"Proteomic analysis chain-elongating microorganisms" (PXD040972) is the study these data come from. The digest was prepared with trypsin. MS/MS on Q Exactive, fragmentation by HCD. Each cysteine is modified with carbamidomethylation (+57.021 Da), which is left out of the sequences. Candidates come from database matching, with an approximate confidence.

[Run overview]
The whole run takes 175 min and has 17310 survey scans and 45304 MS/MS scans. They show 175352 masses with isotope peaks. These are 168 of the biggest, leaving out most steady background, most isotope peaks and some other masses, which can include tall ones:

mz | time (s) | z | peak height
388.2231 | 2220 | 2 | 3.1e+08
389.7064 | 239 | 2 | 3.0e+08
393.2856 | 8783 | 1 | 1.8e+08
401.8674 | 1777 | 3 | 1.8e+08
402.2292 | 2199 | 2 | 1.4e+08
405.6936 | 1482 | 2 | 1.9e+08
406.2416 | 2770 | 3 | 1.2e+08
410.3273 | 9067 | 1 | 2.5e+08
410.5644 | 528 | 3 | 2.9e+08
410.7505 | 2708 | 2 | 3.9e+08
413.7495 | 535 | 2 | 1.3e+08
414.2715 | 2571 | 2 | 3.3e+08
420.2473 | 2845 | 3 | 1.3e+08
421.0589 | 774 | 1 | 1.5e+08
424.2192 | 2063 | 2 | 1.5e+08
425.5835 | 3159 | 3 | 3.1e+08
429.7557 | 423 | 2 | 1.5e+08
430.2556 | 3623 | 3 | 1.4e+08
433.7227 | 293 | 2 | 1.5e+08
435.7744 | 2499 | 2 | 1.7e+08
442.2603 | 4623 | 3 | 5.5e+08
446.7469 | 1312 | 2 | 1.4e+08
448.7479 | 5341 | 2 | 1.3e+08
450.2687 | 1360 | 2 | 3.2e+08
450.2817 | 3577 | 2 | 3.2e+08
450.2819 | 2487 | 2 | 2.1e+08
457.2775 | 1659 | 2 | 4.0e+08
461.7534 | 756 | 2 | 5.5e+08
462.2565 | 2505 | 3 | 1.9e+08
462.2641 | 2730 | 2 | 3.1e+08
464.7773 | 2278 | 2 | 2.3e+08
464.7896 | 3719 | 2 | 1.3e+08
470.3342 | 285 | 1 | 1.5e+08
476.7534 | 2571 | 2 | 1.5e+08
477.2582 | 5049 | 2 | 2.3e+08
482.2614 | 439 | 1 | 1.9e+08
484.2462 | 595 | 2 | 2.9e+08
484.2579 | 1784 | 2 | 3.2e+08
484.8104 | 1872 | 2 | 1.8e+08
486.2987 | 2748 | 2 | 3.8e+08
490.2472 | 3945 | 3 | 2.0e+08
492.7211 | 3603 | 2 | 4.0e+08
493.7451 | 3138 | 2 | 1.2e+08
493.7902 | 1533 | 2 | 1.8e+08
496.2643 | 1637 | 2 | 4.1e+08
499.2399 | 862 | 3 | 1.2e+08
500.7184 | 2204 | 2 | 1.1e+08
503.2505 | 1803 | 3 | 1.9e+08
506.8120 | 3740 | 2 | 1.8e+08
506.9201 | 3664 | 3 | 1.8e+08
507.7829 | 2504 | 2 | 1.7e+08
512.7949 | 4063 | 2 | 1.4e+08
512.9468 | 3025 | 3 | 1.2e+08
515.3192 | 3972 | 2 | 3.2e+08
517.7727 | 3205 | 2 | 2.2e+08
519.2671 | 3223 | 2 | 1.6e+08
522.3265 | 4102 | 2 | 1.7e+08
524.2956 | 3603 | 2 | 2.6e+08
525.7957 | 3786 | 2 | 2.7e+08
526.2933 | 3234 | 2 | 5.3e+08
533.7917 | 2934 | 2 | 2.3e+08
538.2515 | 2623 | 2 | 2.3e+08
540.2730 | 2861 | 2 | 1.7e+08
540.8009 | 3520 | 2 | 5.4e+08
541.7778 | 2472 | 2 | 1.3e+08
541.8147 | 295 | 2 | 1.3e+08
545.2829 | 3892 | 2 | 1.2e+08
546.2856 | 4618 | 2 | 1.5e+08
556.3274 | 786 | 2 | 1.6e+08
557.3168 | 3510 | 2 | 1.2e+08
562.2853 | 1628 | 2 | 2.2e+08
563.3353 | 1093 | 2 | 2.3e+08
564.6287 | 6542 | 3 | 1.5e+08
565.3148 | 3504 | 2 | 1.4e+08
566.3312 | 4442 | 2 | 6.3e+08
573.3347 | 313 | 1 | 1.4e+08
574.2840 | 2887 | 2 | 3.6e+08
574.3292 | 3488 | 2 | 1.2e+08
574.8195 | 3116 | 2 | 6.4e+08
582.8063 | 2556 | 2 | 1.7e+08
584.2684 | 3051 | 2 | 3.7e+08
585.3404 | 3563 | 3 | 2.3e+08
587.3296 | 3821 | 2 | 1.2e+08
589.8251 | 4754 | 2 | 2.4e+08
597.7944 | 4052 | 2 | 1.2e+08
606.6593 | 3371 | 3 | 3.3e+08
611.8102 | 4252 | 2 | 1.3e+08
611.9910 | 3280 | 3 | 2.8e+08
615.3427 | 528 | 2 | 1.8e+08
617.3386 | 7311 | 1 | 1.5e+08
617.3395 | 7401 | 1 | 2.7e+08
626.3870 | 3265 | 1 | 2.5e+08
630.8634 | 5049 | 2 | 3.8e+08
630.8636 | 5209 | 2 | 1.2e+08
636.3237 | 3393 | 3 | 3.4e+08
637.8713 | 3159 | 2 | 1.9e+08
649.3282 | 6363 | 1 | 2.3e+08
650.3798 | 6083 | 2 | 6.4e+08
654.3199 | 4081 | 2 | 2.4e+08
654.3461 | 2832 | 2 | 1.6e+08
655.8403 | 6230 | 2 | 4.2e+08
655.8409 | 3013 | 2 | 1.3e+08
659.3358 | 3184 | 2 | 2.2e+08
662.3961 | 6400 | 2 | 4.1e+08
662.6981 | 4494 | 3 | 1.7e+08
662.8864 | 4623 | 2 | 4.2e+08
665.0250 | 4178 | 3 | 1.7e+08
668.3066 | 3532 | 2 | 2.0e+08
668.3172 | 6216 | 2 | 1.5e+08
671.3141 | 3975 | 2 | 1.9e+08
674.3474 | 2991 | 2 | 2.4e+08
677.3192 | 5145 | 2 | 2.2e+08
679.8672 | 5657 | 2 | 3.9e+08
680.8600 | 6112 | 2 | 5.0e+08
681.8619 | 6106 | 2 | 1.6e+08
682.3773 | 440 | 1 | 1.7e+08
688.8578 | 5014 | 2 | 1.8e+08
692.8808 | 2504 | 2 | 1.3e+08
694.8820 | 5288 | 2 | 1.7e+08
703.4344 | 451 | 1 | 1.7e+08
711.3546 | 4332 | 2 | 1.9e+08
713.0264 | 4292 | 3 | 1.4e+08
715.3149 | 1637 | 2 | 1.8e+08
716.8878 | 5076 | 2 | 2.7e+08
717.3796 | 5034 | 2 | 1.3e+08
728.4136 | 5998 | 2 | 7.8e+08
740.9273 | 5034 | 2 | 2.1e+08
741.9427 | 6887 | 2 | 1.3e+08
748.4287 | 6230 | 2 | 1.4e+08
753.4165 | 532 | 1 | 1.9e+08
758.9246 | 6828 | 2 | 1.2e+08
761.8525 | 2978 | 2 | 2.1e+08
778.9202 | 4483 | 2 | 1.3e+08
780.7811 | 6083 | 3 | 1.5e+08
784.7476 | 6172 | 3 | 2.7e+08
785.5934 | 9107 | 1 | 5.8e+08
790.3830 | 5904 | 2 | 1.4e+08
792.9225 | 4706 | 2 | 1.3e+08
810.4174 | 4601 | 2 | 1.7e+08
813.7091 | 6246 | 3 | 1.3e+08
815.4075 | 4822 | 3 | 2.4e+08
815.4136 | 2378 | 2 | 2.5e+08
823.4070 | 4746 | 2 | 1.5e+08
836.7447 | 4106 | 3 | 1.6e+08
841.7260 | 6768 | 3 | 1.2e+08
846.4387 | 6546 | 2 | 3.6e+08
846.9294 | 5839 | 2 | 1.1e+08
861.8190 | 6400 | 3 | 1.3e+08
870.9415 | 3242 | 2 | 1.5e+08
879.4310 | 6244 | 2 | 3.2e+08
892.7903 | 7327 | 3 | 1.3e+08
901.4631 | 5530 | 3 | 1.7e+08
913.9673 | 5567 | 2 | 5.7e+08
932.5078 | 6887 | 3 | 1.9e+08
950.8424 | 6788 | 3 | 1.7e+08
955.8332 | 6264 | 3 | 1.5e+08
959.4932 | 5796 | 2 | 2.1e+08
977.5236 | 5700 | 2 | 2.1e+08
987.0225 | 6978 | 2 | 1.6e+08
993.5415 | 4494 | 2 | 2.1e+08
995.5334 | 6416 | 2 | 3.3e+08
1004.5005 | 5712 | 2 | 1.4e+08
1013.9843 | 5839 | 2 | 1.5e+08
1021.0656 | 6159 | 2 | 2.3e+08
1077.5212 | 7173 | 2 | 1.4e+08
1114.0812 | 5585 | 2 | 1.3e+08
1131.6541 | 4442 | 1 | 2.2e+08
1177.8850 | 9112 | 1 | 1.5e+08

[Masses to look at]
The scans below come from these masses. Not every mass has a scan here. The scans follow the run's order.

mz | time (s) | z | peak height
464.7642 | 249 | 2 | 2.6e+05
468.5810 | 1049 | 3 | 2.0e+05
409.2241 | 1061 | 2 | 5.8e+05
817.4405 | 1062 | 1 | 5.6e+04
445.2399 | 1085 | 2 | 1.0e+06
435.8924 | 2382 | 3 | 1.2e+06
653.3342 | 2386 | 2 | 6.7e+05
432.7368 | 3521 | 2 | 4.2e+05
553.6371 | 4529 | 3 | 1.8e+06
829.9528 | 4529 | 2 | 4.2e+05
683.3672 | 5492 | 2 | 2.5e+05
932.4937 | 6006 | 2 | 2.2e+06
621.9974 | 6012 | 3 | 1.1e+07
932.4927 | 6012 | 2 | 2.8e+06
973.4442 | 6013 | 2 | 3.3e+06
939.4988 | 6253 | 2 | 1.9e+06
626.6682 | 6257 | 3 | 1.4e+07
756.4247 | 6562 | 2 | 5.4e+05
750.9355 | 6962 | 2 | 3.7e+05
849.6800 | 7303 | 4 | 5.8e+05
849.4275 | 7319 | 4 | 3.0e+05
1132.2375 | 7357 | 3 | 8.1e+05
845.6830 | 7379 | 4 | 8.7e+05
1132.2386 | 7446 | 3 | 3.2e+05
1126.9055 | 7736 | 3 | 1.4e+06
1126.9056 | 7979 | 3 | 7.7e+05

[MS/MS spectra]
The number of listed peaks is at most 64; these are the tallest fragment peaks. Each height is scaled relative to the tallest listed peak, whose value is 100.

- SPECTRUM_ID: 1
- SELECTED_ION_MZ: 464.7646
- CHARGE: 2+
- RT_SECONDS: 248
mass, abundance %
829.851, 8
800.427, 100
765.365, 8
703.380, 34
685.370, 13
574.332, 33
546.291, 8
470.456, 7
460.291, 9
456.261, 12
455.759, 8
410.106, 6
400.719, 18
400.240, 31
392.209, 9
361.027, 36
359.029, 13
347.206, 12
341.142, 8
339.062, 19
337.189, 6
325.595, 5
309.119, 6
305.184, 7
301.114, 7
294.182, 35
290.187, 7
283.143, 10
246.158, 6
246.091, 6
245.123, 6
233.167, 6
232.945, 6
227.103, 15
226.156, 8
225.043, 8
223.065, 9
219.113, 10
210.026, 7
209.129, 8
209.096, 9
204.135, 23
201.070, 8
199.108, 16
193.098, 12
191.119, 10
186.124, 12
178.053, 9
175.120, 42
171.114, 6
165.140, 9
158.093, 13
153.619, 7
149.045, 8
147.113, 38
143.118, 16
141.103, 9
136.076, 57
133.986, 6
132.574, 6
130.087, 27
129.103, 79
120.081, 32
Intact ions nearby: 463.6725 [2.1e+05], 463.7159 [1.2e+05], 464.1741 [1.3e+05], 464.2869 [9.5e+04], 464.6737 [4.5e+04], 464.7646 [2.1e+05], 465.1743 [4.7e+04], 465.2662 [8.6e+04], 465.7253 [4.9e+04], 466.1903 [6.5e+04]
Interpreted peaks:
m/z 175.12: y1 +R
m/z 246.16: y2 +A
m/z 347.21: y3 +T
m/z 460.29: y4 +I
m/z 574.33: y5 +N
m/z 703.38: y6 +E
m/z 800.43: y7 +P
m/z 400.72: y7++
m/z 226.16: b2 +KP
m/z 158.09: y1-NH3
m/z 685.37: y6-H2O
m/z 392.21: y7-NH3++
m/z 209.13: b2-NH3
m/z 337.19: b3-H2O
m/z 455.76: precursor-H2O++
Assignment: KPENITAR
Confidence: 0.99

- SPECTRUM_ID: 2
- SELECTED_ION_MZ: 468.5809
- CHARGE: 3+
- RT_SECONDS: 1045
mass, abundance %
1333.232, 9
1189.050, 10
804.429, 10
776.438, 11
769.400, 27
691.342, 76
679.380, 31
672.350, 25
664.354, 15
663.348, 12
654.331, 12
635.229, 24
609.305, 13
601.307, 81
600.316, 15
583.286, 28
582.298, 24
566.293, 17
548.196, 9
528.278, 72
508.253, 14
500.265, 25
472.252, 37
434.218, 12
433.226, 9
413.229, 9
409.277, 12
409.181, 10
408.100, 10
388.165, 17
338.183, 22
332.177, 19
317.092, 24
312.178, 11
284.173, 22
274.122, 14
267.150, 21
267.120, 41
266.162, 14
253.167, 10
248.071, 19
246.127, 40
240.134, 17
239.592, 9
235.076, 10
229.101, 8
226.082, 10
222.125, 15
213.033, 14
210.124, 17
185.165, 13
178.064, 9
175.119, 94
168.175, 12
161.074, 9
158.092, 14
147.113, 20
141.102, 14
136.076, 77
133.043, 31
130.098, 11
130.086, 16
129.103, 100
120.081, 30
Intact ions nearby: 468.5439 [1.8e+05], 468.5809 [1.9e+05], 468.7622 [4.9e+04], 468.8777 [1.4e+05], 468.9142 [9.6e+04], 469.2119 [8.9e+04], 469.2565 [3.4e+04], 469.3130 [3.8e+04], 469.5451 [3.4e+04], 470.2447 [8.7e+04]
Interpreted peaks:
m/z 147.11: y1 +K
m/z 284.17: y2 +H
m/z 472.25: y4 +ST
m/z 600.32: y5 +Q
m/z 528.28: b4
m/z 691.34: b5 +Y
m/z 804.43: b6 +L
m/z 129.10: y1-H2O
m/z 130.09: y1-NH3
m/z 266.16: y2-H2O
m/z 582.30: y5-H2O
m/z 583.29: y5-NH3
m/z 253.17: b2-NH3
m/z 663.35: a5
m/z 136.08: Imm-Y
Assignment: IREEYLQSTHK
Confidence: 0.99
Another precursor seems to contribute: SCCLNPATSTHR, 3+, precursor 468.54. Ions: y1 175.12, b2 248.07, y2 312.18, b3 408.10, y3 413.23, y5 601.31, b5 635.23, y7 769.40

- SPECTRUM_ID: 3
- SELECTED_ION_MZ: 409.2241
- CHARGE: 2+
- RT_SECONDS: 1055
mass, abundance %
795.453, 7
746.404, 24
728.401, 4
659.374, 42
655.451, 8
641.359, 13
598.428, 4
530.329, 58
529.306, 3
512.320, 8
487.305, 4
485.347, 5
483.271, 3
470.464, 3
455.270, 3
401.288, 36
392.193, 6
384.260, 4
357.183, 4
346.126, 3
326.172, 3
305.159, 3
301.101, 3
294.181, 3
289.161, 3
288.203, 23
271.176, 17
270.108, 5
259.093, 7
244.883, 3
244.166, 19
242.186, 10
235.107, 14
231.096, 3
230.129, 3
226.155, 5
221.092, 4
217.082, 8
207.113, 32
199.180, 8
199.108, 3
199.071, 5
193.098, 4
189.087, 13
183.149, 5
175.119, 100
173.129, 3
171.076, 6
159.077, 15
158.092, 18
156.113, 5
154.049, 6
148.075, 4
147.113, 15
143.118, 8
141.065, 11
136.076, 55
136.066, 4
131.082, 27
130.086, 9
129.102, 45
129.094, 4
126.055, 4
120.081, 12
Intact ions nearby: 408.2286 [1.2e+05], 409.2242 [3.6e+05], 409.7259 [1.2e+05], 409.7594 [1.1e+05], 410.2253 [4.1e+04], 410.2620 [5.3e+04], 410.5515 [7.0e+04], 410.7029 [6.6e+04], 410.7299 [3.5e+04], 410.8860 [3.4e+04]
Interpreted peaks:
m/z 175.12: y1 +R
m/z 288.20: y2 +I
m/z 401.29: y3 +I
m/z 530.33: y4 +E
m/z 659.37: y5 +E
m/z 746.40: y6 +S
m/z 159.08: b2 +AS
m/z 158.09: y1-NH3
m/z 271.18: y2-NH3
m/z 384.26: y3-NH3
m/z 512.32: y4-H2O
m/z 641.36: y5-H2O
m/z 728.40: y6-H2O
m/z 141.07: b2-H2O
m/z 270.11: b3-H2O
m/z 131.08: a2
m/z 189.09: int(SE-CO)
m/z 199.07: int(SE-H2O)
m/z 217.08: int(SE)
m/z 231.10: int(EE-CO)
m/z 259.09: int(EE)
m/z 346.13: int(SEE)
Assignment: ASEEIIR
Confidence: 0.99

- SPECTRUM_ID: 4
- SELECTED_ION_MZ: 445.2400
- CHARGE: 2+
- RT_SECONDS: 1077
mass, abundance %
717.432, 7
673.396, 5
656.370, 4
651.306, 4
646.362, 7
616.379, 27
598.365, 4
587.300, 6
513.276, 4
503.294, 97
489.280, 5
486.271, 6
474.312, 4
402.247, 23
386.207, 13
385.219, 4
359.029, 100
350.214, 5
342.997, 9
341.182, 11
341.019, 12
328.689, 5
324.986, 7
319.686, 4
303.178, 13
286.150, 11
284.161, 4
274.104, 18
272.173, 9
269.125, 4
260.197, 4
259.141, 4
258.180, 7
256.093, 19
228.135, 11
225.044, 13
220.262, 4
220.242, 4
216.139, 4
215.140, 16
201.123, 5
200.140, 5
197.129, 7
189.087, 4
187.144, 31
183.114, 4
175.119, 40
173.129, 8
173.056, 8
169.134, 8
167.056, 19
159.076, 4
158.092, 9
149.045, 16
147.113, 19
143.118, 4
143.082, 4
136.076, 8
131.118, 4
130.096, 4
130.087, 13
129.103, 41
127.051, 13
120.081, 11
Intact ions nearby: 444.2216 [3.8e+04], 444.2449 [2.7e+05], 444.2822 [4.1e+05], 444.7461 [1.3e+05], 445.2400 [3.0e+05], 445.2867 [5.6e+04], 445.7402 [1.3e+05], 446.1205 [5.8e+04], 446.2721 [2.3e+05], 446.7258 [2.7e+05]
Interpreted peaks:
m/z 175.12: y1 +R
m/z 303.18: y2 +Q
m/z 402.25: y3 +V
m/z 503.29: y4 +T
m/z 616.38: y5 +L
m/z 717.43: y6 +T
m/z 173.06: b2 +GD
m/z 274.10: b3 +T
m/z 587.30: b6 +LTV
m/z 158.09: y1-NH3
m/z 286.15: y2-NH3
m/z 385.22: y3-NH3
m/z 486.27: y4-NH3
m/z 598.37: y5-H2O
m/z 350.21: y6-H2O++
m/z 256.09: b3-H2O
Assignment: GDTLTVQR
Confidence: 0.99

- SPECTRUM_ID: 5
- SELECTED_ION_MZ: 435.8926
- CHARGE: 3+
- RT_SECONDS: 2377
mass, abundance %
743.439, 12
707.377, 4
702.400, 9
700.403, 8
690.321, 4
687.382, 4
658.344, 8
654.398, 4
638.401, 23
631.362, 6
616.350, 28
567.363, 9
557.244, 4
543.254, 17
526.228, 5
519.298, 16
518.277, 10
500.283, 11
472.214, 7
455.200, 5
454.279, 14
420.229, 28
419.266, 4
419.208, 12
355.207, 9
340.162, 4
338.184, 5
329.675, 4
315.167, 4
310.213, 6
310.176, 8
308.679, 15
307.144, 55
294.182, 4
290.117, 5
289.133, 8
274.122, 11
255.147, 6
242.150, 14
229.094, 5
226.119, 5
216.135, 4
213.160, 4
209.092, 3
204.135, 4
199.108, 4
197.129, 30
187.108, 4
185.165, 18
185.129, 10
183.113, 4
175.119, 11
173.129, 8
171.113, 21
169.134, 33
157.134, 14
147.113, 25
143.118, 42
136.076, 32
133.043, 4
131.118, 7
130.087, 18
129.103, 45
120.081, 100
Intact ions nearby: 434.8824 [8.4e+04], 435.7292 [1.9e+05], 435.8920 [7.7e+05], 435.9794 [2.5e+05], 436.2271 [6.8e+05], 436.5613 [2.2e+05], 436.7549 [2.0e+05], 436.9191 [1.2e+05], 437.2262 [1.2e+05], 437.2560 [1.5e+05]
Interpreted peaks:
m/z 147.11: y1 +K
m/z 307.14: y2 +C
m/z 420.23: y3 +I
m/z 519.30: y4 +V
m/z 616.35: y5 +P
m/z 308.68: y5++
m/z 229.09: b2 +NN
m/z 472.21: b4 +KD
m/z 543.25: b5 +A
m/z 690.32: b6 +F
m/z 129.10: y1-H2O
m/z 130.09: y1-NH3
m/z 289.13: y2-H2O
m/z 290.12: y2-NH3
m/z 340.16: b3-NH3
m/z 526.23: b5-NH3
m/z 310.21: int(PVI)
m/z 315.17: int(KDA)
m/z 120.08: Imm-F
m/z 133.04: Imm-C(cam)
Assignment: NNKDAFPVICK
Confidence: 0.99

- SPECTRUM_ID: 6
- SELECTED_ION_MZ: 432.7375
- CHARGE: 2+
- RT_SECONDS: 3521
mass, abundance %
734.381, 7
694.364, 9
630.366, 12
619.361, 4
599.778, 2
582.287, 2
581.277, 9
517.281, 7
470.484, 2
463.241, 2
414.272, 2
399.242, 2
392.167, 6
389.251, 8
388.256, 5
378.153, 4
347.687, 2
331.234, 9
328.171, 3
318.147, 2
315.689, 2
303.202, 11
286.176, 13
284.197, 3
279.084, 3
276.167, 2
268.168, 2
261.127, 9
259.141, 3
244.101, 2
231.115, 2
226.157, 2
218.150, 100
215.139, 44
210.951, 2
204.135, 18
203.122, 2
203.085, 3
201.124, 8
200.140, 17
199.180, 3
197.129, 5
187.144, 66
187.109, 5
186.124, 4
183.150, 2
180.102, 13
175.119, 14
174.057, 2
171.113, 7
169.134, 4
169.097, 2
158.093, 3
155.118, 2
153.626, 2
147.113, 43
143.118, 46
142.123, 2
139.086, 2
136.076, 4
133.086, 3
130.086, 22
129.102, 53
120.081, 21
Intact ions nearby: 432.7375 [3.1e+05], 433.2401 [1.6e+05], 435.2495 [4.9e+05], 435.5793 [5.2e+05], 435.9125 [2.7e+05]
Interpreted peaks:
m/z 147.11: y1 +K
m/z 204.14: y2 +G
m/z 303.20: y3 +V
m/z 581.28: y5 +M[Oxidation]M
m/z 694.36: y6 +L
m/z 347.69: y6++
m/z 171.11: b2 +GL
m/z 284.20: b3 +L
m/z 129.10: y1-H2O
m/z 130.09: y1-NH3
m/z 186.12: y2-H2O
m/z 187.11: y2-NH3
m/z 286.18: y3-NH3
m/z 517.28: y5-CH4SO
m/z 630.37: y6-CH4SO
m/z 315.69: y6-CH4SO++
m/z 143.12: a2
m/z 378.15: int(M[Oxidation]MV)
m/z 392.17: int(LM[Oxidation]M)
Assignment: GLLM[Oxidation]MVGK
Confidence: 0.35
Runners-up: GLLMM[Oxidation]VGK (confidence 0.25)
Positional isomers that this scan does not fully resolve.

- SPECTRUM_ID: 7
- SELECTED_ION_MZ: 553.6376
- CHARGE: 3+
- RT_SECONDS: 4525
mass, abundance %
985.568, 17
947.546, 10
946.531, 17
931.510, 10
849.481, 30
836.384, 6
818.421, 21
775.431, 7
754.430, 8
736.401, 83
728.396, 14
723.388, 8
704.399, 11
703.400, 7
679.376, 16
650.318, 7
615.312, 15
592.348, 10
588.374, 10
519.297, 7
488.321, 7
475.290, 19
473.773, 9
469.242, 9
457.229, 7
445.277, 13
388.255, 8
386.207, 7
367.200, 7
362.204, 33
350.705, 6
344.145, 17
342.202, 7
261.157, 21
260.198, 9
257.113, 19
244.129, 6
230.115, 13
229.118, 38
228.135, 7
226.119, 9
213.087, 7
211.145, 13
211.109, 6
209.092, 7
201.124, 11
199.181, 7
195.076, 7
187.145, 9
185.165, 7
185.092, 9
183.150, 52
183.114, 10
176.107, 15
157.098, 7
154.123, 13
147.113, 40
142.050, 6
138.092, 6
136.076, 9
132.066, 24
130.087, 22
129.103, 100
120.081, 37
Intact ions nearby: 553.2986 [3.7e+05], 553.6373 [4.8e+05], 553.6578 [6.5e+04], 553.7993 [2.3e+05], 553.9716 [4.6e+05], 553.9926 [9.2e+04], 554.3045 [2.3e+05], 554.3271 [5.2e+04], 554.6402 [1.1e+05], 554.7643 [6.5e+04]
Interpreted peaks:
m/z 147.11: y1 +K
m/z 261.16: y2 +N
m/z 362.20: y3 +T
m/z 475.29: y4 +I
m/z 588.37: y5 +L
m/z 703.40: y6 +D
m/z 818.42: y7 +D
m/z 931.51: y8 +L
m/z 230.12: b2 +TQ
m/z 244.13: b4++ +KE
m/z 615.31: b5 +Q
m/z 728.40: b6 +I
m/z 129.10: y1-H2O
m/z 130.09: y1-NH3
m/z 213.09: b2-NH3
m/z 469.24: b4-H2O
m/z 342.20: int(ILD)
m/z 344.15: int(LDD)
m/z 386.21: int(QKE)
m/z 457.23: int(ILDD)
Assignment: TQKEQILDDLITNK
Confidence: 0.99

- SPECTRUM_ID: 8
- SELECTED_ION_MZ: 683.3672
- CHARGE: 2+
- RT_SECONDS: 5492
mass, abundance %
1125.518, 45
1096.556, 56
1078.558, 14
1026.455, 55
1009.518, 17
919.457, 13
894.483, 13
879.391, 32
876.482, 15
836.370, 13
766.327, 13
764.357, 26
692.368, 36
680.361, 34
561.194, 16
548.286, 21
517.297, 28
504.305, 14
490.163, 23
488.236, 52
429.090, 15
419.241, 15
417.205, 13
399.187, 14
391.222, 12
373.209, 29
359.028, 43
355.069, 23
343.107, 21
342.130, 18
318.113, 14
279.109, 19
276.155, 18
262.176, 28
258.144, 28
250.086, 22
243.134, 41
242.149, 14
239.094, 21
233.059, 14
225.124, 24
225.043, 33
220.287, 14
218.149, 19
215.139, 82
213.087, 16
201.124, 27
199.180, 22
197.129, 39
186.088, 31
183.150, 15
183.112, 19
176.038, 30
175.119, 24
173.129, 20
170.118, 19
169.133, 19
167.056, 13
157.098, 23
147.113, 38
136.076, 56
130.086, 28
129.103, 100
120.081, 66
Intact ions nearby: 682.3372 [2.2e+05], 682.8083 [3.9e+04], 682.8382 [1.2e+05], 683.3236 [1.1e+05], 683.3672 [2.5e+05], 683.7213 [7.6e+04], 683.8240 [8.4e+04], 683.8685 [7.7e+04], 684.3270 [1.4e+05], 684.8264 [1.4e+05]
Interpreted peaks:
m/z 147.11: y1 +K
m/z 218.15: y2 +A
m/z 517.30: y5 +GEI
m/z 680.36: y6 +Y
m/z 1009.52: y9 +DTL
m/z 1096.56: y10 +S
m/z 157.10: b2 +GV
m/z 130.09: y1-NH3
m/z 201.12: y2-NH3
m/z 876.48: y8-H2O
m/z 129.10: a2
m/z 136.08: Imm-Y
Assignment: GVISDTLYGEIAK
Confidence: 0.99

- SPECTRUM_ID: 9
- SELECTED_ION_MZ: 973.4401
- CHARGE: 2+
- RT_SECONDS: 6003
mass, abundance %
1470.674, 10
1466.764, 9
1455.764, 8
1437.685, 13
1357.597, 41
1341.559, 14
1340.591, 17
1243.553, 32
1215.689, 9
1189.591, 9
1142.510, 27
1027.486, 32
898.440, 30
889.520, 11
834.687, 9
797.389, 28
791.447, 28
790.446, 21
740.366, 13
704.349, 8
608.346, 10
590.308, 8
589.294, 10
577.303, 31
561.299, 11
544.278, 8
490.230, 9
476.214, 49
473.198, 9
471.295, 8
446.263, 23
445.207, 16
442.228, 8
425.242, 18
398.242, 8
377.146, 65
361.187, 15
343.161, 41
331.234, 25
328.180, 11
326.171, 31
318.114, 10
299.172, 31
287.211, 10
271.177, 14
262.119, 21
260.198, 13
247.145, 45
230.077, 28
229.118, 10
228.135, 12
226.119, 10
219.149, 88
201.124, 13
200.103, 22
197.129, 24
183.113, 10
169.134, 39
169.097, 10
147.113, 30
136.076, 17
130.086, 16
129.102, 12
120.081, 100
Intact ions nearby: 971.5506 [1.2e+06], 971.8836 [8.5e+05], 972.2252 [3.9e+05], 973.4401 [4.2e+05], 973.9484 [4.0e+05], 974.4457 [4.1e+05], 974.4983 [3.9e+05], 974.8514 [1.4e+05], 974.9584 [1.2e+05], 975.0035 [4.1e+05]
Interpreted peaks:
m/z 147.11: y1 +K
m/z 260.20: y2 +L
m/z 331.23: y3 +A
m/z 446.26: y4 +D
m/z 577.30: y5 +M
m/z 740.37: y6 +Y
m/z 797.39: y7 +G
m/z 898.44: y8 +T
m/z 1027.49: y9 +E
m/z 1142.51: y10 +D
m/z 1243.55: y11 +T
m/z 1357.60: y12 +N
m/z 1470.67: y13 +L
m/z 247.15: b2 +VF
m/z 361.19: b3 +N
m/z 476.21: b4 +D
m/z 589.29: b5 +L
m/z 129.10: y1-H2O
m/z 130.09: y1-NH3
m/z 219.15: a2
m/z 201.12: int(DL-CO)
m/z 228.14: int(LN)
m/z 229.12: int(DL)
m/z 230.08: int(ND)
m/z 262.12: int(FN)
m/z 318.11: int(MDA)
m/z 343.16: int(NDL)
m/z 377.15: int(FND)
m/z 490.23: int(FNDL)
m/z 120.08: Imm-F
m/z 136.08: Imm-Y
Assignment: VFNDLNTDETGYMDALK
Confidence: 0.90

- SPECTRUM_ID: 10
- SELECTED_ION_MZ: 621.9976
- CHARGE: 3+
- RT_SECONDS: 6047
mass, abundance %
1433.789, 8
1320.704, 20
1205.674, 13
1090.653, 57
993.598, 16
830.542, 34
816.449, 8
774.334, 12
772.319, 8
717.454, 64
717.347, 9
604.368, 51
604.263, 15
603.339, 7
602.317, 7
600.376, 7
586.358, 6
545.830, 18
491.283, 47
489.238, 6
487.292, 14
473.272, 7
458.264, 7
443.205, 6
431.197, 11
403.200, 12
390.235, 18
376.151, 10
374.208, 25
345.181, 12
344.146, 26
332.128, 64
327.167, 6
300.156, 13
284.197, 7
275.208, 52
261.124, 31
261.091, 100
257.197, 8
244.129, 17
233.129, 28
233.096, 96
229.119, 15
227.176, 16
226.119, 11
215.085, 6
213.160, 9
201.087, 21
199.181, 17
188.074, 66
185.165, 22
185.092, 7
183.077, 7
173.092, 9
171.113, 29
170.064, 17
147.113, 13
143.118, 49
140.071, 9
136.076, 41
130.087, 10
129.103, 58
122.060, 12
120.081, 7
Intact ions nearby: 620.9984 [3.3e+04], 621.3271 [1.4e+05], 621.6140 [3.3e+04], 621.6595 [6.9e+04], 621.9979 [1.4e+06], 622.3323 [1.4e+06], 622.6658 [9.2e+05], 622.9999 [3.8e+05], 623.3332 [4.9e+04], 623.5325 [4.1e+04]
Interpreted peaks:
m/z 147.11: y1 +K
m/z 275.21: y2 +K
m/z 390.24: y3 +D
m/z 491.28: y4 +T
m/z 604.37: y5 +I
m/z 717.45: y6 +L
m/z 830.54: y7 +I
m/z 993.60: y8 +Y
m/z 1090.65: y9 +P
m/z 545.83: y9++
m/z 1205.67: y10 +D
m/z 603.34: y10++
m/z 1320.70: y11 +D
m/z 1433.79: y12 +L
m/z 261.09: b2 +ME
m/z 332.13: b3 +A
m/z 431.20: b4 +V
m/z 774.33: b7 +LDD
m/z 129.10: y1-H2O
m/z 130.09: y1-NH3
m/z 257.20: y2-H2O
m/z 473.27: y4-H2O
m/z 586.36: y5-H2O
m/z 233.10: a2
m/z 403.20: a4
m/z 143.12: int(AV-CO)
m/z 171.11: int(AV)
m/z 173.09: int(EA-CO)
m/z 183.08: int(EA-H2O)
m/z 185.17: int(VL-CO)
m/z 199.18: int(IL-CO)
m/z 201.09: int(EA)
m/z 213.16: int(VL)
m/z 227.18: int(IL)
m/z 229.12: int(LD)
m/z 233.13: int(PY-CO)
m/z 244.13: int(DK)
m/z 261.12: int(PY)
m/z 284.20: int(AVL)
m/z 300.16: int(EAV)
m/z 344.15: int(LDD)
m/z 374.21: int(PYI)
m/z 376.15: int(DPY)
m/z 458.26: int(ITDK)
m/z 487.29: int(PYIL)
m/z 489.24: int(DPYI)
m/z 600.38: int(PYILI)
m/z 136.08: Imm-Y
Assignment: MEAVLDDPYILITDKK
Confidence: 0.99

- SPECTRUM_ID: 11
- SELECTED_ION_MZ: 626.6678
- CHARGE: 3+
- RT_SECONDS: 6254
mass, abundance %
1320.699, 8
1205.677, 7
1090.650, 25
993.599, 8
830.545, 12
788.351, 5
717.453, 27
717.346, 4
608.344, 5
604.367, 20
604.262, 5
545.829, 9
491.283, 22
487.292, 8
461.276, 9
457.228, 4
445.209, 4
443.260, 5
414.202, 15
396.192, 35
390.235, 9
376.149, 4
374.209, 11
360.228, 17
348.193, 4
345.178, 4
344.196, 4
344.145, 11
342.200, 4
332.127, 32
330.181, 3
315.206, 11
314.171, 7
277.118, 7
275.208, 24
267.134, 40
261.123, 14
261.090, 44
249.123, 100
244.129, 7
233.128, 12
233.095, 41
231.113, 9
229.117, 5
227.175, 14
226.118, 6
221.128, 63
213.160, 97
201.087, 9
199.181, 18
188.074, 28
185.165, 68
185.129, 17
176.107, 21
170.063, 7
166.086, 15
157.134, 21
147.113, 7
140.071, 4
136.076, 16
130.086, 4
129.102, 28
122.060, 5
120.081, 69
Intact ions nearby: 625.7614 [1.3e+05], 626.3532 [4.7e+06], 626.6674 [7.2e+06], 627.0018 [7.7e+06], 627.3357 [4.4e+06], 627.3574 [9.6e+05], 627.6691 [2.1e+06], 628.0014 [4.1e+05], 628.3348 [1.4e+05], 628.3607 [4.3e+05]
Interpreted peaks: -
Assignment: no confident match

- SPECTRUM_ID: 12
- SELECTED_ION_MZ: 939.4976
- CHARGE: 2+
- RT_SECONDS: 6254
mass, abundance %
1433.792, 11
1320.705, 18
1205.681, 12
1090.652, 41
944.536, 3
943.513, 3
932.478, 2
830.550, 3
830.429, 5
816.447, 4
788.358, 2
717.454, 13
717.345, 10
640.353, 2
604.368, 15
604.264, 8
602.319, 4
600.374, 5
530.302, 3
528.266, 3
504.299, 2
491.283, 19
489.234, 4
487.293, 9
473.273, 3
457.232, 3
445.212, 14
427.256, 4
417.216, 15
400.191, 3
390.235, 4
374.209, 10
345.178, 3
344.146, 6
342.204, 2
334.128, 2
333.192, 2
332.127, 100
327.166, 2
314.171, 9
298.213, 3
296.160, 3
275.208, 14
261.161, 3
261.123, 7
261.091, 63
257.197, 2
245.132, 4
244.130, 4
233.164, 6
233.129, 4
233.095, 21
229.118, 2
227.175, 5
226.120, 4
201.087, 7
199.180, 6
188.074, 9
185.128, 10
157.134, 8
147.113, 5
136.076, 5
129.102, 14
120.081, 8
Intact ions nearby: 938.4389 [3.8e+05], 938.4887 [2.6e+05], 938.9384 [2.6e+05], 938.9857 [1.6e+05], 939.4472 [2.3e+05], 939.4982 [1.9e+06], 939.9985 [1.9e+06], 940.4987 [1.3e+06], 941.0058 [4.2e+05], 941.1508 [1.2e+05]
Interpreted peaks: -
Assignment: no confident match

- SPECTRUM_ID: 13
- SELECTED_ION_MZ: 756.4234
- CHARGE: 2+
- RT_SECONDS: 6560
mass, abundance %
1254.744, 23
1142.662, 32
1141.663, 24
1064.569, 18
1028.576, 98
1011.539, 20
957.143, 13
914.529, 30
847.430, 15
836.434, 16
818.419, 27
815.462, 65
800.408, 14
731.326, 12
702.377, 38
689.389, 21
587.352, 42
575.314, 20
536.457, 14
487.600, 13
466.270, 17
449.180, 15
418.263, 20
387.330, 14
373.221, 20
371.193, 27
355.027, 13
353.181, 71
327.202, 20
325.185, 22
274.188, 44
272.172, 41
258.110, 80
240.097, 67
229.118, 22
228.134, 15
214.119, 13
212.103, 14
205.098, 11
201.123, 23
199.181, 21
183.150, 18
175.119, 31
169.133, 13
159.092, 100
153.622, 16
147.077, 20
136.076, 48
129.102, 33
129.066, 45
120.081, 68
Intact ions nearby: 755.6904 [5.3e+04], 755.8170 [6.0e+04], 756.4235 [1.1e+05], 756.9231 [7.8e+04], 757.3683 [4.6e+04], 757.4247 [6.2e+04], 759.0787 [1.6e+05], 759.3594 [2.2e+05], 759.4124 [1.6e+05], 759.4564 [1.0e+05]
Interpreted peaks:
m/z 175.12: y1 +R
m/z 272.17: y2 +P
m/z 373.22: y3 +T
m/z 587.35: y5 +TL
m/z 702.38: y6 +D
m/z 815.46: y7 +L
m/z 914.53: y8 +V
m/z 1028.58: y9 +N
m/z 1141.66: y10 +I
m/z 1254.74: y11 +L
m/z 258.11: b2 +EQ
m/z 371.19: b3 +L
m/z 1011.54: y9-NH3
m/z 240.10: b2-H2O
m/z 353.18: b3-H2O
m/z 466.27: b4-H2O
m/z 201.12: int(LD-CO)
m/z 214.12: int(NV)
m/z 228.13: int(IN)
m/z 229.12: int(LD)
m/z 327.20: int(INV)
m/z 1142.66: y10 M+1
Assignment: EQLINVLDTLTPR
Confidence: 0.99

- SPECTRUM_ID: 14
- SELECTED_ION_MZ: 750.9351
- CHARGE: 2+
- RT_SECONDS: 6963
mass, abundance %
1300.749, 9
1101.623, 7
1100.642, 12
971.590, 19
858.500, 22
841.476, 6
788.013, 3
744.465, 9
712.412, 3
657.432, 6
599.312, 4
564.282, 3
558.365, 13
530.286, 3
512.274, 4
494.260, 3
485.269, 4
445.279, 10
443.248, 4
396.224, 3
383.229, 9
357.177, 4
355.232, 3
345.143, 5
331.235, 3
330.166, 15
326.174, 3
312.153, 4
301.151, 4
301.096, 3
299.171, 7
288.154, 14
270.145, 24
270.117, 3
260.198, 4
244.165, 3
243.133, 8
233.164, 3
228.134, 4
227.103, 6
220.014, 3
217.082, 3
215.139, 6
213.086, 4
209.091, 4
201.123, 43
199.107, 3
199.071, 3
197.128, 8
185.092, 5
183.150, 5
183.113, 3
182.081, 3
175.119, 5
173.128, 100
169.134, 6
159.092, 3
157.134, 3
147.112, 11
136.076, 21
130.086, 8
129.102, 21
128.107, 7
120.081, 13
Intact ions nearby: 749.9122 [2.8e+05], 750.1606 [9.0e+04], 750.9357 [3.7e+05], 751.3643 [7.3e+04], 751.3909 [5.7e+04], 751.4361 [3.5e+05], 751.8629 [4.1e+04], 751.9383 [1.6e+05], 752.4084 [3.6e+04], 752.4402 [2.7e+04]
Interpreted peaks:
m/z 147.11: y1 +K
m/z 260.20: y2 +I
m/z 331.24: y3 +A
m/z 445.28: y4 +N
m/z 558.37: y5 +L
m/z 657.43: y6 +V
m/z 744.47: y7 +S
m/z 858.50: y8 +N
m/z 971.59: y9 +I
m/z 1100.64: y10 +E
m/z 1300.75: y12 +SL
m/z 201.12: b2 +SI
m/z 288.15: b3 +S
m/z 530.29: b5 +LE
m/z 129.10: y1-H2O
m/z 130.09: y1-NH3
m/z 841.48: y8-NH3
m/z 183.11: b2-H2O
m/z 270.15: b3-H2O
m/z 383.23: b4-H2O
m/z 512.27: b5-H2O
m/z 173.13: a2
m/z 215.14: int(LE-CO)
m/z 228.13: int(IN)
m/z 243.13: int(LE)
m/z 299.17: int(LNA)
m/z 301.15: int(NSV)
m/z 330.17: int(SLE)
m/z 357.18: int(EIN)
Assignment: SISLEINSVLNAIK
Confidence: 0.99

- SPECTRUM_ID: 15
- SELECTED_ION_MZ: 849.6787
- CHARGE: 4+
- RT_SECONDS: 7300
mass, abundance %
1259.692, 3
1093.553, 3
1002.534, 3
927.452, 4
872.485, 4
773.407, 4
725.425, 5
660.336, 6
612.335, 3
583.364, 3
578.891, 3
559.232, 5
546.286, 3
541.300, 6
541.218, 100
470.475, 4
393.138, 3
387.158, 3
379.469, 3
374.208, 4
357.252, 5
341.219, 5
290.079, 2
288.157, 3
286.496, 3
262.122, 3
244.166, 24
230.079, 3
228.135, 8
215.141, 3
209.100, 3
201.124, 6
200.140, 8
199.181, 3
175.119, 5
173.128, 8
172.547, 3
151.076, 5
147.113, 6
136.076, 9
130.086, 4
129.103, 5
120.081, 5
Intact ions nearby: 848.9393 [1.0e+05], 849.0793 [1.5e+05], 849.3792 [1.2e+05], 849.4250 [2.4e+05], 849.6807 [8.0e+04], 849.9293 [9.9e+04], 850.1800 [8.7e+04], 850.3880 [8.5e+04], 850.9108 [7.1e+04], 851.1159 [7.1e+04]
Interpreted peaks:
m/z 147.11: y1 +K
m/z 244.17: y2 +P
m/z 357.25: y3 +I
m/z 201.12: b2 +TV
m/z 288.16: b3 +S
m/z 129.10: y1-H2O
m/z 130.09: y1-NH3
m/z 612.34: b7-H2O
m/z 725.43: b8-H2O
m/z 173.13: a2
m/z 374.21: int(PYL)
m/z 136.08: Imm-Y
Assignment: TVSLAASLISN[Deamidated]GDADTIVVGGSENM[Oxidation]SASPYLIPK via the M+1 peak
Confidence: 0.50
Runners-up: TVSLAASLISNGDADTIVVGGSEN[Deamidated]M[Oxidation]SASPYLIPK via the M+1 peak (confidence 0.10)

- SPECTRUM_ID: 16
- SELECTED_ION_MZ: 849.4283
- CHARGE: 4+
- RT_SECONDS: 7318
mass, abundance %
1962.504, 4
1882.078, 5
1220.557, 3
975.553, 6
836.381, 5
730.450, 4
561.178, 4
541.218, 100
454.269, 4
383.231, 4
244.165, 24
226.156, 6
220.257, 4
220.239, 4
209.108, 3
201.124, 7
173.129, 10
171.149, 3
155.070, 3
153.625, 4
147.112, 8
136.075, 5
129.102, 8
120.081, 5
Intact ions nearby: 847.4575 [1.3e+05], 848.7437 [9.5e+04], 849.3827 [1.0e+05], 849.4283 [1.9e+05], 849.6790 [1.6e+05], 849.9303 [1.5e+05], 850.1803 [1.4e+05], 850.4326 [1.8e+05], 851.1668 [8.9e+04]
Interpreted peaks:
m/z 147.11: y1 +K
m/z 244.17: y2 +P
m/z 730.45: y6
m/z 975.55: y9 +SAS
m/z 201.12: b2 +TV
m/z 129.10: y1-H2O
m/z 226.16: y2-H2O
m/z 383.23: b4-H2O
m/z 454.27: b5-H2O
m/z 173.13: a2
m/z 136.08: Imm-Y
Assignment: TVSLAASLISN[Deamidated]GDADTIVVGGSENM[Oxidation]SASPYLIPK
Confidence: 0.45
Runners-up: TVSLAASLISNGDADTIVVGGSEN[Deamidated]M[Oxidation]SASPYLIPK (confidence 0.10)

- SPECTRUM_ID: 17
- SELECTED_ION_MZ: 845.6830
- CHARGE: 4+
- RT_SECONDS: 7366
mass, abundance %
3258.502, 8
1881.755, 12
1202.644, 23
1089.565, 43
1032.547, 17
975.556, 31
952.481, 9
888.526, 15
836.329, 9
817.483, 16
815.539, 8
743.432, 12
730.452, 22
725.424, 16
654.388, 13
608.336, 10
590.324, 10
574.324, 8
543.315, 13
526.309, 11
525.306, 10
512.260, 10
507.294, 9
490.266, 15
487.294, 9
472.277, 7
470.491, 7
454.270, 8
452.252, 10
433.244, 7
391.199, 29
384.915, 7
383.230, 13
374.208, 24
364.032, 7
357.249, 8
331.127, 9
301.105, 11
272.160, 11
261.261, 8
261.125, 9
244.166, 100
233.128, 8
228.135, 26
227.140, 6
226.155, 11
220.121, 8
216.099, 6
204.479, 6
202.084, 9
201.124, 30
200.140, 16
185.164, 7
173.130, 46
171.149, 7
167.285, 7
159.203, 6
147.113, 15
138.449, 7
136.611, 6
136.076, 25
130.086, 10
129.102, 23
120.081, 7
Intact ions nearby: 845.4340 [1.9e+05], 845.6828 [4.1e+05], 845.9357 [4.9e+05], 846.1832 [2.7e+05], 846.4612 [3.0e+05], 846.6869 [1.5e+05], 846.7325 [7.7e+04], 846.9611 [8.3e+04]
Interpreted peaks:
m/z 147.11: y1 +K
m/z 244.17: y2 +P
m/z 357.25: y3 +I
m/z 730.45: y6 +PYL
m/z 817.48: y7 +S
m/z 888.53: y8 +A
m/z 975.56: y9 +S
m/z 201.12: b2 +TV
m/z 472.28: b5 +SLA
m/z 543.32: b6 +A
m/z 743.43: b8 +SL
m/z 129.10: y1-H2O
m/z 130.09: y1-NH3
m/z 226.16: y2-H2O
m/z 227.14: y2-NH3
m/z 1089.57: y10-NH3
m/z 383.23: b4-H2O
m/z 454.27: b5-H2O
m/z 525.31: b6-H2O
m/z 725.42: b8-H2O
m/z 173.13: a2
m/z 202.08: int(GGS)
m/z 233.13: int(PY-CO)
m/z 261.13: int(PY)
m/z 272.16: int(SLA)
m/z 331.13: int(SEN)
m/z 374.21: int(PYL)
m/z 487.29: int(PYLI)
m/z 136.08: Imm-Y
m/z 526.31: b6-H2O M+1
Assignment: TVSLAASLISN[Deamidated]GDADTIVVGGSENMSASPYLIPK via the M+1 peak
Confidence: 0.50
Runners-up: TVSLAASLISNGDADTIVVGGSENMSASPYLIPK via the M+2 peak (confidence 0.30); TVSLAASLISNGDADTIVVGGSEN[Deamidated]MSASPYLIPK via the M+1 peak (confidence 0.10)
The 1 Da shift has two readings: isotope or deamidation.

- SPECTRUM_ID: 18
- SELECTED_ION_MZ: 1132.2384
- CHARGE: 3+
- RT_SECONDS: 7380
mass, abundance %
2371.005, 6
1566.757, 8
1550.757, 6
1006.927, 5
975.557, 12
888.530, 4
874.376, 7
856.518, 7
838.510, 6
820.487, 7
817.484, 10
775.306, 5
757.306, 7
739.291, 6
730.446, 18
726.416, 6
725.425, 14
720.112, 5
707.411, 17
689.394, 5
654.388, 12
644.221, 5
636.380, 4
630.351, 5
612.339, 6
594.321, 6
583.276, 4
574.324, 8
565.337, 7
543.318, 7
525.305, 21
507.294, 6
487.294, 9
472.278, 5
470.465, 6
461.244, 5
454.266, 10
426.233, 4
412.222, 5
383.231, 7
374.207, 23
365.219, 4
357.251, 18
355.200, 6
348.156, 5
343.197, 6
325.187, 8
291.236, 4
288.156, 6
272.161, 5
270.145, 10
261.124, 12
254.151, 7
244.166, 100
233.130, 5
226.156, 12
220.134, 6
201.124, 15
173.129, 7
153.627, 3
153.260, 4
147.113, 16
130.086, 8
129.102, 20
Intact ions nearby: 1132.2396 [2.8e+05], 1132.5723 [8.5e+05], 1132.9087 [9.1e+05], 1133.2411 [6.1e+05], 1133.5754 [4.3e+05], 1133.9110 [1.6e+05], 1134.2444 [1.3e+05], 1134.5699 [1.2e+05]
Interpreted peaks:
m/z 147.11: y1 +K
m/z 244.17: y2 +P
m/z 357.25: y3 +I
m/z 730.45: y6 +PYL
m/z 817.48: y7 +S
m/z 888.53: y8 +A
m/z 975.56: y9 +S
m/z 1566.76: y15
m/z 201.12: b2 +TV
m/z 288.16: b3 +S
m/z 472.28: b5 +LA
m/z 543.32: b6 +A
m/z 630.35: b7 +S
m/z 856.52: b9 +LI
m/z 129.10: y1-H2O
m/z 130.09: y1-NH3
m/z 226.16: y2-H2O
m/z 270.15: b3-H2O
m/z 383.23: b4-H2O
m/z 454.27: b5-H2O
m/z 525.31: b6-H2O
m/z 612.34: b7-H2O
m/z 725.43: b8-H2O
m/z 838.51: b9-H2O
m/z 173.13: a2
m/z 233.13: int(PY-CO)
m/z 254.15: int(SLA-H2O)
m/z 261.12: int(PY)
m/z 272.16: int(SLA)
m/z 343.20: int(SLAA)
m/z 348.16: int(SPY)
m/z 374.21: int(PYL)
m/z 461.24: int(SPYL)
m/z 487.29: int(PYLI)
Assignment: TVSLAASLISN[Deamidated]GDADTIVVGGSENM[Oxidation]SASPYLIPK
Confidence: 0.60
Runners-up: TVSLAASLISNGDADTIVVGGSENM[Oxidation]SASPYLIPK via the M+1 peak (confidence 0.30)
The 1 Da shift has two readings: isotope or deamidation.

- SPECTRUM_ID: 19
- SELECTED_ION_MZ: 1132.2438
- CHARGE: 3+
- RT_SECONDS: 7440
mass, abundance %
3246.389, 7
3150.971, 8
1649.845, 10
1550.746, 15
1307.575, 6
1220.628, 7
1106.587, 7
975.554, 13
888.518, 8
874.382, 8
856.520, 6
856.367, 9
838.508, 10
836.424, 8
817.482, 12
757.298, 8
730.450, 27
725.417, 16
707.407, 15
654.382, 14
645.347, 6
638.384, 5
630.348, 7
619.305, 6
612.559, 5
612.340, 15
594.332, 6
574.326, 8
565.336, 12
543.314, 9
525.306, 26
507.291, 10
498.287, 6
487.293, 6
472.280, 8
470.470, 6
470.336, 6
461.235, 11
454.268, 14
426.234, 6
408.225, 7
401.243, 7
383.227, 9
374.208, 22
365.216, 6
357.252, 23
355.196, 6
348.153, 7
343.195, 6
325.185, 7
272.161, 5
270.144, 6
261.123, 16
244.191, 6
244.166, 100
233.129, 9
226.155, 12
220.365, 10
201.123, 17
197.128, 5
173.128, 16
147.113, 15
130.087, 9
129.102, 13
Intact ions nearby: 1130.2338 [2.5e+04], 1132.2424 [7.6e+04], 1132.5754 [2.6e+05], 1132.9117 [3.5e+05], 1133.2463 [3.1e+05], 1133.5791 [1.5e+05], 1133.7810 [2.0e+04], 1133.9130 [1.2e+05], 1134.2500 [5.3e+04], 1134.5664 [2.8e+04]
Interpreted peaks:
m/z 147.11: y1 +K
m/z 244.17: y2 +P
m/z 357.25: y3 +I
m/z 470.34: y4 +L
m/z 730.45: y6 +PY
m/z 817.48: y7 +S
m/z 888.52: y8 +A
m/z 975.55: y9 +S
m/z 201.12: b2 +TV
m/z 401.24: b4 +SL
m/z 472.28: b5 +A
m/z 543.31: b6 +A
m/z 630.35: b7 +S
m/z 856.52: b9 +LI
m/z 129.10: y1-H2O
m/z 130.09: y1-NH3
m/z 226.16: y2-H2O
m/z 270.14: b3-H2O
m/z 383.23: b4-H2O
m/z 454.27: b5-H2O
m/z 525.31: b6-H2O
m/z 612.34: b7-H2O
m/z 725.42: b8-H2O
m/z 838.51: b9-H2O
m/z 173.13: a2
m/z 233.13: int(PY-CO)
m/z 261.12: int(PY)
m/z 272.16: int(SLA)
m/z 343.20: int(SLAA)
m/z 374.21: int(PYL)
m/z 487.29: int(PYLI)
Assignment: TVSLAASLISNGDADTIVVGGSENM[Oxidation]SASPYLIPK via the M+1 peak
Confidence: 0.75
Runners-up: TVSLAASLISN[Deamidated]GDADTIVVGGSENM[Oxidation]SASPYLIPK (confidence 0.10)
The 1 Da shift has two readings: isotope or deamidation.

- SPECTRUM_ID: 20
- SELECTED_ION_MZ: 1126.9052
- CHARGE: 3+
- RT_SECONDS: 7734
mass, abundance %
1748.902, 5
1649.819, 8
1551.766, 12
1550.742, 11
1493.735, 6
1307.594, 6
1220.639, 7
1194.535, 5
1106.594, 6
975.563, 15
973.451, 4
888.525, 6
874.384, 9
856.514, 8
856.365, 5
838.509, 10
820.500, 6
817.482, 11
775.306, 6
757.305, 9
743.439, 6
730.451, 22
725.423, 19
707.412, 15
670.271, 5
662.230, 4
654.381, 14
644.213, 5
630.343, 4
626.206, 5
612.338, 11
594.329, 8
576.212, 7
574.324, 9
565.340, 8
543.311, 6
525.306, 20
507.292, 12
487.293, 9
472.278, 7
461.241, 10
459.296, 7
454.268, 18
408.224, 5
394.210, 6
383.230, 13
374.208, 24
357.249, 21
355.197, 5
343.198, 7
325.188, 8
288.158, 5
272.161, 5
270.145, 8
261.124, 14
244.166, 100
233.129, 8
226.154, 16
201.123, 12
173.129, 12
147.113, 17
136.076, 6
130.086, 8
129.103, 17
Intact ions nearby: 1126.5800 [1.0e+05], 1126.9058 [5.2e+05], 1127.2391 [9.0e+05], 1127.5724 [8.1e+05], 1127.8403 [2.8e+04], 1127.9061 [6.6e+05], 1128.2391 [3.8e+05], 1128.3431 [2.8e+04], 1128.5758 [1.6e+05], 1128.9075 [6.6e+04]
Interpreted peaks:
m/z 147.11: y1 +K
m/z 244.17: y2 +P
m/z 357.25: y3 +I
m/z 730.45: y6 +PYL
m/z 817.48: y7 +S
m/z 888.53: y8 +A
m/z 975.56: y9 +S
m/z 1106.59: y10 +M
m/z 1220.64: y11 +N
m/z 1493.74: y14 +GSE
m/z 1550.74: y15 +G
m/z 1649.82: y16 +V
m/z 1748.90: y17 +V
m/z 201.12: b2 +TV
m/z 288.16: b3 +S
m/z 472.28: b5 +LA
m/z 543.31: b6 +A
m/z 630.34: b7 +S
m/z 743.44: b8 +L
m/z 856.51: b9 +I
m/z 129.10: y1-H2O
m/z 130.09: y1-NH3
m/z 226.15: y2-H2O
m/z 270.15: b3-H2O
m/z 383.23: b4-H2O
m/z 454.27: b5-H2O
m/z 525.31: b6-H2O
m/z 612.34: b7-H2O
m/z 725.42: b8-H2O
m/z 838.51: b9-H2O
m/z 173.13: a2
m/z 233.13: int(PY-CO)
m/z 261.12: int(PY)
m/z 272.16: int(SLA)
m/z 343.20: int(SLAA)
m/z 374.21: int(PYL)
m/z 461.24: int(SPYL)
m/z 487.29: int(PYLI)
m/z 136.08: Imm-Y
Assignment: TVSLAASLISN[Deamidated]GDADTIVVGGSENMSASPYLIPK
Confidence: 0.80
Runners-up: TVSLAASLISNGDADTIVVGGSENMSASPYLIPK via the M+1 peak (confidence 0.10)
The 1 Da shift has two readings: isotope or deamidation.

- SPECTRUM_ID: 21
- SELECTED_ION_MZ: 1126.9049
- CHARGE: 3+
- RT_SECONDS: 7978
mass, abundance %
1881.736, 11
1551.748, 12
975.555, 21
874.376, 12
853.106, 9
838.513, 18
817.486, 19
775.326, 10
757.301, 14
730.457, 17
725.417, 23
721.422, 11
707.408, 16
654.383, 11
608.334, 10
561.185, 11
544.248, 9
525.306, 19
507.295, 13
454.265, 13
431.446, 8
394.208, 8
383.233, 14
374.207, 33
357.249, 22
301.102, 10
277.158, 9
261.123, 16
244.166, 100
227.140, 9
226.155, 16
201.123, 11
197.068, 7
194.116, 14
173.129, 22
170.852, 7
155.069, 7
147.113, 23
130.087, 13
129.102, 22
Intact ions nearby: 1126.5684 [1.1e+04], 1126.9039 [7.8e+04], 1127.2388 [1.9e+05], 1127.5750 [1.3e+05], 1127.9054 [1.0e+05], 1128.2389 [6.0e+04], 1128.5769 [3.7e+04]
Interpreted peaks:
m/z 147.11: y1 +K
m/z 244.17: y2 +P
m/z 357.25: y3 +I
m/z 730.46: y6 +PYL
m/z 817.49: y7 +S
m/z 975.56: y9 +SA
m/z 1551.75: y15
m/z 201.12: b2 +TV
m/z 129.10: y1-H2O
m/z 130.09: y1-NH3
m/z 226.16: y2-H2O
m/z 227.14: y2-NH3
m/z 383.23: b4-H2O
m/z 454.27: b5-H2O
m/z 525.31: b6-H2O
m/z 725.42: b8-H2O
m/z 838.51: b9-H2O
m/z 173.13: a2
m/z 261.12: int(PY)
m/z 277.16: int(YL)
m/z 374.21: int(PYL)
Assignment: TVSLAASLISNGDADTIVVGGSEN[Deamidated]MSASPYLIPK
Confidence: 0.40
Runners-up: TVSLAASLISN[Deamidated]GDADTIVVGGSENMSASPYLIPK (confidence 0.15)

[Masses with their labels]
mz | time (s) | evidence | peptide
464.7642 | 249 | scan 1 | KPENITAR
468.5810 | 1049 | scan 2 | IREEYLQSTHK
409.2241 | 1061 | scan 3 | ASEEIIR
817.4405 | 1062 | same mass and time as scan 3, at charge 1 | ASEEIIR
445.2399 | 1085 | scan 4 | GDTLTVQR
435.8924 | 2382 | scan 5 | NNKDAFPVICK
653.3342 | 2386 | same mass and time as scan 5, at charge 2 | NNKDAFPVICK
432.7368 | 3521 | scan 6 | GLLM[Oxidation]MVGK (only a guess)
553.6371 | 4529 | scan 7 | TQKEQILDDLITNK
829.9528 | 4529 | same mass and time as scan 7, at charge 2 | TQKEQILDDLITNK
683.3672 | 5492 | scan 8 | GVISDTLYGEIAK
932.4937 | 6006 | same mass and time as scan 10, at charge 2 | MEAVLDDPYILITDKK
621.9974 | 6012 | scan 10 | MEAVLDDPYILITDKK
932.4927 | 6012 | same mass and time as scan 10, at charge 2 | MEAVLDDPYILITDKK
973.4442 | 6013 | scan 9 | VFNDLNTDETGYMDALK
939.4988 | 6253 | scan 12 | unlabelled
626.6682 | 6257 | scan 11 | unlabelled
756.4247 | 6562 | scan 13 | EQLINVLDTLTPR
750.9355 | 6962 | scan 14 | SISLEINSVLNAIK
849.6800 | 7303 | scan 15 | TVSLAASLISN[Deamidated]GDADTIVVGGSENM[Oxidation]SASPYLIPK via the M+1 peak (only a guess)
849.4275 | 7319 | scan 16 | TVSLAASLISN[Deamidated]GDADTIVVGGSENM[Oxidation]SASPYLIPK (only a guess)
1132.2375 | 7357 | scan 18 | TVSLAASLISN[Deamidated]GDADTIVVGGSENM[Oxidation]SASPYLIPK (uncertain)
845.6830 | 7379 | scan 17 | TVSLAASLISN[Deamidated]GDADTIVVGGSENMSASPYLIPK via the M+1 peak (uncertain)
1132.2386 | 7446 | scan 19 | TVSLAASLISNGDADTIVVGGSENM[Oxidation]SASPYLIPK via the M+1 peak (uncertain)
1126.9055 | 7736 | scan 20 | TVSLAASLISN[Deamidated]GDADTIVVGGSENMSASPYLIPK (uncertain)
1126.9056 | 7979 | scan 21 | TVSLAASLISNGDADTIVVGGSEN[Deamidated]MSASPYLIPK (only a guess)